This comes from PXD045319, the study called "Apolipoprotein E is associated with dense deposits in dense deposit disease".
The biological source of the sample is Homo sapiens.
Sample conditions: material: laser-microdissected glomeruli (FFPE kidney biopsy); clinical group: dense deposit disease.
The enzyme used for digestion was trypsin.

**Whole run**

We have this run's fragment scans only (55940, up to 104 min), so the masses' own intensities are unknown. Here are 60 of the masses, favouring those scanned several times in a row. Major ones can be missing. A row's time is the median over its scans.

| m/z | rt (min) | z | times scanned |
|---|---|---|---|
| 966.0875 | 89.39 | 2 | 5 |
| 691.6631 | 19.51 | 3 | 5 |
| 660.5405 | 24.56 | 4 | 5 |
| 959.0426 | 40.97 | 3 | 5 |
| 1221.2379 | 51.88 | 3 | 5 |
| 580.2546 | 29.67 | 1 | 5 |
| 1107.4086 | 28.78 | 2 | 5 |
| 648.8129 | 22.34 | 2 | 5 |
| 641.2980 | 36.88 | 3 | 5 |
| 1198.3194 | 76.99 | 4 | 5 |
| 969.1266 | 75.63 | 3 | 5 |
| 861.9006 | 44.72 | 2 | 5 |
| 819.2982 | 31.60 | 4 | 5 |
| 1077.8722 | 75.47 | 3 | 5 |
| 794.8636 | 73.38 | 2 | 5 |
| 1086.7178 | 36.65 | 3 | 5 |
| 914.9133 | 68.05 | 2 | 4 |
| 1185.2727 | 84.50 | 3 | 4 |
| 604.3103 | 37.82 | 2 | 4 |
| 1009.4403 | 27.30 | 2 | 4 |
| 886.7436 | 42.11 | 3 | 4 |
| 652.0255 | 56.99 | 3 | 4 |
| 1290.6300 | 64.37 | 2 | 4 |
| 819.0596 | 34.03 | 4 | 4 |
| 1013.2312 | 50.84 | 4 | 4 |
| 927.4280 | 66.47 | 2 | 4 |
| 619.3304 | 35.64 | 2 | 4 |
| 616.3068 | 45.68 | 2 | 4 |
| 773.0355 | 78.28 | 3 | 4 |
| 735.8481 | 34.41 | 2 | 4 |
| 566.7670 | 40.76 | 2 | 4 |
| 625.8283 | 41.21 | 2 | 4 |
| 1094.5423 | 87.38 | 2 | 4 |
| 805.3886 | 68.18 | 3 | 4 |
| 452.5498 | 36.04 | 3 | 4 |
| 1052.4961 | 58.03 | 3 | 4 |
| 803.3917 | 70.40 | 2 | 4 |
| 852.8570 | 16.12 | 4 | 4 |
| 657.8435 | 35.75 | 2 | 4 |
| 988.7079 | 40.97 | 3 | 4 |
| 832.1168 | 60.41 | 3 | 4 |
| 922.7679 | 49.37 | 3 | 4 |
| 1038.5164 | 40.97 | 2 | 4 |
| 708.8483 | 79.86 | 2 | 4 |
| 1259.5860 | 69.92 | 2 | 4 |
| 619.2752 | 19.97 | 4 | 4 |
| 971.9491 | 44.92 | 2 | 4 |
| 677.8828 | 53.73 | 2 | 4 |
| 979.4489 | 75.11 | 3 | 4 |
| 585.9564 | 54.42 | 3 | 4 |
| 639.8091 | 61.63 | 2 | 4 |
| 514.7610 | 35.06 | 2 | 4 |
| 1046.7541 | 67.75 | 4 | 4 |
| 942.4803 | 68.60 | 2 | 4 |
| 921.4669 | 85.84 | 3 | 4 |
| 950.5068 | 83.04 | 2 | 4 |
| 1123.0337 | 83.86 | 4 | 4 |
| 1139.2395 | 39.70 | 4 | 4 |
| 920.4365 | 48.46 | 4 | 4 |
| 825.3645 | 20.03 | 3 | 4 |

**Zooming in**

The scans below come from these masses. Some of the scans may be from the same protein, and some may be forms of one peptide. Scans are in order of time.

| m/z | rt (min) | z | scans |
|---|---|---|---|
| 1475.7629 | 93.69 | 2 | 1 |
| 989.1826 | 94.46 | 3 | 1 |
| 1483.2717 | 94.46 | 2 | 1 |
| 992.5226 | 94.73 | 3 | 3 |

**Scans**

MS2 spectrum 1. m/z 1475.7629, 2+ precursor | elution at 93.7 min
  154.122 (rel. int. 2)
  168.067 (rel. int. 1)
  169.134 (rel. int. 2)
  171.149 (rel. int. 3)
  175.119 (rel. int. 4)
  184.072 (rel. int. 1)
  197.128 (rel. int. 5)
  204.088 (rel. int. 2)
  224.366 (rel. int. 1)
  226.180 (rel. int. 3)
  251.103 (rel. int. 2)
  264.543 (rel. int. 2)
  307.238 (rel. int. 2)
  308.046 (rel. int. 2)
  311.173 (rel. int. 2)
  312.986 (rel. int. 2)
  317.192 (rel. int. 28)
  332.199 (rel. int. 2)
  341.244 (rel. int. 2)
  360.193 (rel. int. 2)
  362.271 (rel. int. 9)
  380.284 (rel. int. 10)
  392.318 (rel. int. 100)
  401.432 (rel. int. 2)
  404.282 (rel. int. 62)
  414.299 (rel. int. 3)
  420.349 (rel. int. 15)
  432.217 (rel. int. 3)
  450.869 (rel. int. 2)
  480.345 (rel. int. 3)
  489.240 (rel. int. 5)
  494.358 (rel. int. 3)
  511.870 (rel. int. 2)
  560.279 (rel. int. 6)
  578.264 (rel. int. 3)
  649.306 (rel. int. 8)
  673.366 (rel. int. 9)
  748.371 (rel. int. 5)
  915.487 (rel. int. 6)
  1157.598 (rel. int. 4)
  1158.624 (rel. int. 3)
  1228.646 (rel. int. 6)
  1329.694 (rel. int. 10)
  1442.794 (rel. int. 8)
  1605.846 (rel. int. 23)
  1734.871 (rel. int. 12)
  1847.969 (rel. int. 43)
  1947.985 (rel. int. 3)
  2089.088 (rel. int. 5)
Marked peaks: [(175.119, "y1"), (317.192, "y3"), (432.217, "y4"), (489.240, "y5"), (560.279, "y6"), (673.366, "y7"), (915.487, "y9"), (1157.598, "y11"), (1228.646, "y12"), (1329.694, "y13"), (1442.794, "y14"), (1605.846, "y15"), (1734.871, "y16"), (1847.969, "y17"), (2089.088, "y20"), (360.193, "internal PVY"), (578.264, "internal PVYM[+15.9949]A")]
Rank 1: VGAGAPVYM[+15.9949]AAVLEYLTAEILELAGN[+0.9840]AAR
Reliability: fair, 80%
Lower-ranked matches: VGAGAP[+15.9949]VYMAAVLEYLTAEILELAGN[+0.9840]AAR - speculative, 15%
Same sequence; the site is what is uncertain.

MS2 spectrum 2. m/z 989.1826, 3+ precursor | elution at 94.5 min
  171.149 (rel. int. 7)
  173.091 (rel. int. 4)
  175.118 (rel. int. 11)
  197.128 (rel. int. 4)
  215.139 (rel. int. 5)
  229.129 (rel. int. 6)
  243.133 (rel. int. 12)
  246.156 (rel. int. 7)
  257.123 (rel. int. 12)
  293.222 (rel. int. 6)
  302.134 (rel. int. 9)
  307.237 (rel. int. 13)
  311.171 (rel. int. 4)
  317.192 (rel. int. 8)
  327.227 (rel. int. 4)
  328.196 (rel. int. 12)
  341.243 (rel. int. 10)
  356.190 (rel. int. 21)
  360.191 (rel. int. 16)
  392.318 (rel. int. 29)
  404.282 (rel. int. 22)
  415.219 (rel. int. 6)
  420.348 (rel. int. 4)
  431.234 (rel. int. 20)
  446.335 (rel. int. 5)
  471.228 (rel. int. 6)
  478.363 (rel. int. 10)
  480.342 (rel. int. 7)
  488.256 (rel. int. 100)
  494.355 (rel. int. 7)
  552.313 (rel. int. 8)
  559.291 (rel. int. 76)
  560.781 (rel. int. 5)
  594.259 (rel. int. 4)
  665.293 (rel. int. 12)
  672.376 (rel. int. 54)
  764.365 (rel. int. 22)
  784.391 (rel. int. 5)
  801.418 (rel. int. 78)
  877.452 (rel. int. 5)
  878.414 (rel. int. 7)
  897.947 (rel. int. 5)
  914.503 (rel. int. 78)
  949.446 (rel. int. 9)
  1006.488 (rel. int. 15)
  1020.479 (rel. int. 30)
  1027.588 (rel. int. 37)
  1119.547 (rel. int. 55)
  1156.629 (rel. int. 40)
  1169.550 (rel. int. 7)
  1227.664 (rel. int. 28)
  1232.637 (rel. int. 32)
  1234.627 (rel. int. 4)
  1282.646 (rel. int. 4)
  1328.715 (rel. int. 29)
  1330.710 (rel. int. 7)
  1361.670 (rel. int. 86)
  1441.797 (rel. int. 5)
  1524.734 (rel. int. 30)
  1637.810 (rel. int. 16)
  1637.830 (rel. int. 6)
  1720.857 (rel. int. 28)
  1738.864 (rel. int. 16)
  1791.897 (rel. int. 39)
Marked peaks: [(175.118, "y1"), (246.156, "y2"), (317.192, "y3"), (431.234, "y4"), (488.256, "y5"), (559.291, "y6"), (672.376, "y7"), (801.418, "y8"), (914.503, "y9"), (1027.588, "y10"), (1156.629, "y11"), (1227.664, "y12"), (1328.715, "y13"), (1441.797, "y14"), (356.190, "b5"), (552.313, "b7"), (949.446, "b10"), (1020.479, "b11"), (1119.547, "b12"), (1232.637, "b13"), (1361.670, "b14"), (1524.734, "b15"), (1637.830, "b16"), (1738.864, "b17"), (229.129, "y2-NH3"), (471.228, "y5-NH3"), (784.391, "y8-NH3"), (1720.857, "b17-H2O"), (1791.897, "b18-H2O"), (328.196, "a5"), (173.091, "internal TA"), (197.128, "internal PV"), (215.139, "internal LT"), (243.133, "internal LE"), (257.123, "internal NAA"), (302.134, "internal TAE"), (360.191, "internal PVY"), (415.219, "internal LTAE"), (594.259, "internal PVYM[+31.9898]A"), (665.293, "internal PVYM[+31.9898]AA")]
Rank 1: VGAGAPVYM[+31.9898]AAVLEYLTAEILELAGNAAR
Reliability: good, 85%

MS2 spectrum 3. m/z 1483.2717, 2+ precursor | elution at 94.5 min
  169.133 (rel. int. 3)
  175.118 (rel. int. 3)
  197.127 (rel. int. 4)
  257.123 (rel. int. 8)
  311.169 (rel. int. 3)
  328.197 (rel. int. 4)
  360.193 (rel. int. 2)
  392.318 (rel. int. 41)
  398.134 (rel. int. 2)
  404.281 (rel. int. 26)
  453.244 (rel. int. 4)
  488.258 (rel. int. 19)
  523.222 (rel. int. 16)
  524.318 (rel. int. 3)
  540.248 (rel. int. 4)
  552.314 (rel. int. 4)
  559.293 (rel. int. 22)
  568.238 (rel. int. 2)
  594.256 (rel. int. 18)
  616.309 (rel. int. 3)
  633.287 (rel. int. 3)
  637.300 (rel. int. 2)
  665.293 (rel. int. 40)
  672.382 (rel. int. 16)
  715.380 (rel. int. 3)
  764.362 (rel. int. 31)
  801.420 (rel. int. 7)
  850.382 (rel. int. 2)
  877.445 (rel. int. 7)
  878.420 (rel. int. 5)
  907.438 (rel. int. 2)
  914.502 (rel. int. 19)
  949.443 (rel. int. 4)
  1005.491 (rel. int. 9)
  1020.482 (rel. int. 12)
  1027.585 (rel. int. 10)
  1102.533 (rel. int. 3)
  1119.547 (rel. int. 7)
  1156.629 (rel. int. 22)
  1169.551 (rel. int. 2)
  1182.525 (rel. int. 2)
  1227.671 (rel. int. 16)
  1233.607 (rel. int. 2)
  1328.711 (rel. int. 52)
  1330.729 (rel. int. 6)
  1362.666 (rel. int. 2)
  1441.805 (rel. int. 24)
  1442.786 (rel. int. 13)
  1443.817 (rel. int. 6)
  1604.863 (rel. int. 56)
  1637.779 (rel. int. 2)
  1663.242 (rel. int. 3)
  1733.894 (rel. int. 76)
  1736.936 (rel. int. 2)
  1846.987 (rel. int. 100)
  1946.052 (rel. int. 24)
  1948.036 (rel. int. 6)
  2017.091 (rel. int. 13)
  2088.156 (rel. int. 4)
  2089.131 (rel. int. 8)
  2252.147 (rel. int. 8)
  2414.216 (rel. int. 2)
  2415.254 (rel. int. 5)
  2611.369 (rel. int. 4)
Same neutral mass as scan 2, in a different charge state and at about the same time. Recurring here: scan 2's y7, y8, y9, y10, y11, y12, y13 and y14.
Marked peaks: [(175.118, "y1"), (488.258, "y5"), (559.293, "y6"), (672.382, "y7"), (801.420, "y8"), (914.502, "y9"), (1027.585, "y10"), (1156.629, "y11"), (1227.671, "y12"), (1328.711, "y13"), (1441.805, "y14"), (1604.863, "y15"), (1733.894, "y16"), (1846.987, "y17"), (1946.052, "y18"), (2017.091, "y19"), (2414.216, "y22"), (453.244, "b6"), (552.314, "b7"), (715.380, "b8"), (949.443, "b10"), (1020.482, "b11"), (1119.547, "b12"), (524.318, "a7"), (169.133, "internal PV-CO"), (197.127, "internal PV"), (257.123, "internal NAA"), (360.193, "internal PVY"), (398.134, "internal YM[+31.9898]A"), (523.222, "internal PVYM[+31.9898]"), (594.256, "internal PVYM[+31.9898]A"), (665.293, "internal PVYM[+31.9898]AA")]
Rank 1: VGAGAPVYM[+31.9898]AAVLEYLTAEILELAGNAAR
Reliability: good, 90%

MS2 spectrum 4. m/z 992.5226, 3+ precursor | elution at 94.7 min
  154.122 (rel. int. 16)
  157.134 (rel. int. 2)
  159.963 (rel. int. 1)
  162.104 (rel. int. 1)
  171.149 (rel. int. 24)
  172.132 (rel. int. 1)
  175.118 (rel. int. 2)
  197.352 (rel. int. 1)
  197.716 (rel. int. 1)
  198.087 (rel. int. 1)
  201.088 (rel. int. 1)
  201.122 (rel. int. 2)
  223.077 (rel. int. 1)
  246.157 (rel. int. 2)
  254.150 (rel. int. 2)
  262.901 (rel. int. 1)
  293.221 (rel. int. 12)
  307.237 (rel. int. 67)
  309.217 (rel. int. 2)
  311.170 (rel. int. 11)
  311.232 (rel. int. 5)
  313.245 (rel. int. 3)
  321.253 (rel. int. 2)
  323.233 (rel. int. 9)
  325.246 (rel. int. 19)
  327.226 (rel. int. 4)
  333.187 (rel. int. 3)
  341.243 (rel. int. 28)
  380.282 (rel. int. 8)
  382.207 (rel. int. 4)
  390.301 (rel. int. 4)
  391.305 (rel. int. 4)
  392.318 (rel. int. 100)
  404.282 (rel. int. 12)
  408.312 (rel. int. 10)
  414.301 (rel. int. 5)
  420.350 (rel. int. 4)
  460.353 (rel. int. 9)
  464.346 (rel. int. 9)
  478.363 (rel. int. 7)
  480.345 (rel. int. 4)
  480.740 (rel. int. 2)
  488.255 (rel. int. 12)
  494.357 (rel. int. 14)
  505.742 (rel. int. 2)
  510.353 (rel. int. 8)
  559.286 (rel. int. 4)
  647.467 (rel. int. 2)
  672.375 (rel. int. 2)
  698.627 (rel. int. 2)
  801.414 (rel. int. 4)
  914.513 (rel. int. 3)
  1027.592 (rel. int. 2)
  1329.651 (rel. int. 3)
Marked peaks: [(175.118, "y1"), (246.157, "y2"), (488.255, "y5"), (559.286, "y6"), (672.375, "y7"), (801.414, "y8"), (914.513, "y9"), (1027.592, "y10"), (254.150, "b3"), (311.170, "b4"), (382.207, "b5")]
Rank 1: [+26.0157]-VGAGAPVYM[+15.9949]AAVLEYLTAEILELAGNAAR
Reliability: speculative, 30%
Lower-ranked matches: [+26.0157]-VGAGAP[+15.9949]VYMAAVLEYLTAEILELAGNAAR - speculative, 10%
Same sequence; the site is what is uncertain.

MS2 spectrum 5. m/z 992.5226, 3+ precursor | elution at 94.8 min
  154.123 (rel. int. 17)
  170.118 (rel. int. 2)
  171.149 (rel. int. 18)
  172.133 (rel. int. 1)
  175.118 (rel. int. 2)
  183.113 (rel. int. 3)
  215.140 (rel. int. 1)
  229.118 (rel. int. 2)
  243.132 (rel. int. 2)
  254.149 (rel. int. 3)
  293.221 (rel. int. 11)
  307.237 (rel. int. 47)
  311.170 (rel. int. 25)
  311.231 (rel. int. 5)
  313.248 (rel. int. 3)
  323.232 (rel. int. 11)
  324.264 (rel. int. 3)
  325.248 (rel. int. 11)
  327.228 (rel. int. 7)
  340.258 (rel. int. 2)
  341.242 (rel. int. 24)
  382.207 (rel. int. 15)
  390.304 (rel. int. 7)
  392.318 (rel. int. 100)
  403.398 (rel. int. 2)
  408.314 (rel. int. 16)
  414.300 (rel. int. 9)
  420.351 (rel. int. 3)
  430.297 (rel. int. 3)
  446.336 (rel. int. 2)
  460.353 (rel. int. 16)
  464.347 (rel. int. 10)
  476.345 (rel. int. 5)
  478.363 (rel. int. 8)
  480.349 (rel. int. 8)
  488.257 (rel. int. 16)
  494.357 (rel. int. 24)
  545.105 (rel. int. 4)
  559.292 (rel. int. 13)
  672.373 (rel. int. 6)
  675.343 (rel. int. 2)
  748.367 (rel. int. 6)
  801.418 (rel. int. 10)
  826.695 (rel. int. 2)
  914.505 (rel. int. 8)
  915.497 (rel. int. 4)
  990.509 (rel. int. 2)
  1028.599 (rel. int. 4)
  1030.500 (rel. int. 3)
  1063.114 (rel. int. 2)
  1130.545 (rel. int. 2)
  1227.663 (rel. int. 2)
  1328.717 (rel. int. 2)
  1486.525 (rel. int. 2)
Marked peaks: [(175.118, "y1"), (488.257, "y5"), (559.292, "y6"), (672.373, "y7"), (801.418, "y8"), (914.505, "y9"), (1227.663, "y12"), (1328.717, "y13"), (183.113, "b2"), (254.149, "b3"), (311.170, "b4"), (382.207, "b5"), (1030.500, "b11")]
Rank 1: [+26.0157]-VGAGAPVYM[+15.9949]AAVLEYLTAEILELAGNAAR
Reliability: speculative, 30%
Lower-ranked matches: [+26.0157]-VGAGAP[+15.9949]VYMAAVLEYLTAEILELAGNAAR - speculative, 10%
Same sequence; the site is what is uncertain.

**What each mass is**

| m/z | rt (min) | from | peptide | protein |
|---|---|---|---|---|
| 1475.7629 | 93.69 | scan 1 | VGAGAPVYM[+15.9949]AAVLEYLTAEILELAGN[+0.9840]AAR (site uncertain) | H2AC18 (or a close relative) |
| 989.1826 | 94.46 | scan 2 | VGAGAPVYM[+31.9898]AAVLEYLTAEILELAGNAAR | H2AC18 (or a close relative) |
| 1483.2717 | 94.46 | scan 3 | VGAGAPVYM[+31.9898]AAVLEYLTAEILELAGNAAR | H2AC18 (or a close relative) |
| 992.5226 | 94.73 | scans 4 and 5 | [+26.0157]-VGAGAPVYM[+15.9949]AAVLEYLTAEILELAGNAAR (only a guess) | H2AC18 (or a close relative), if the peptide is right |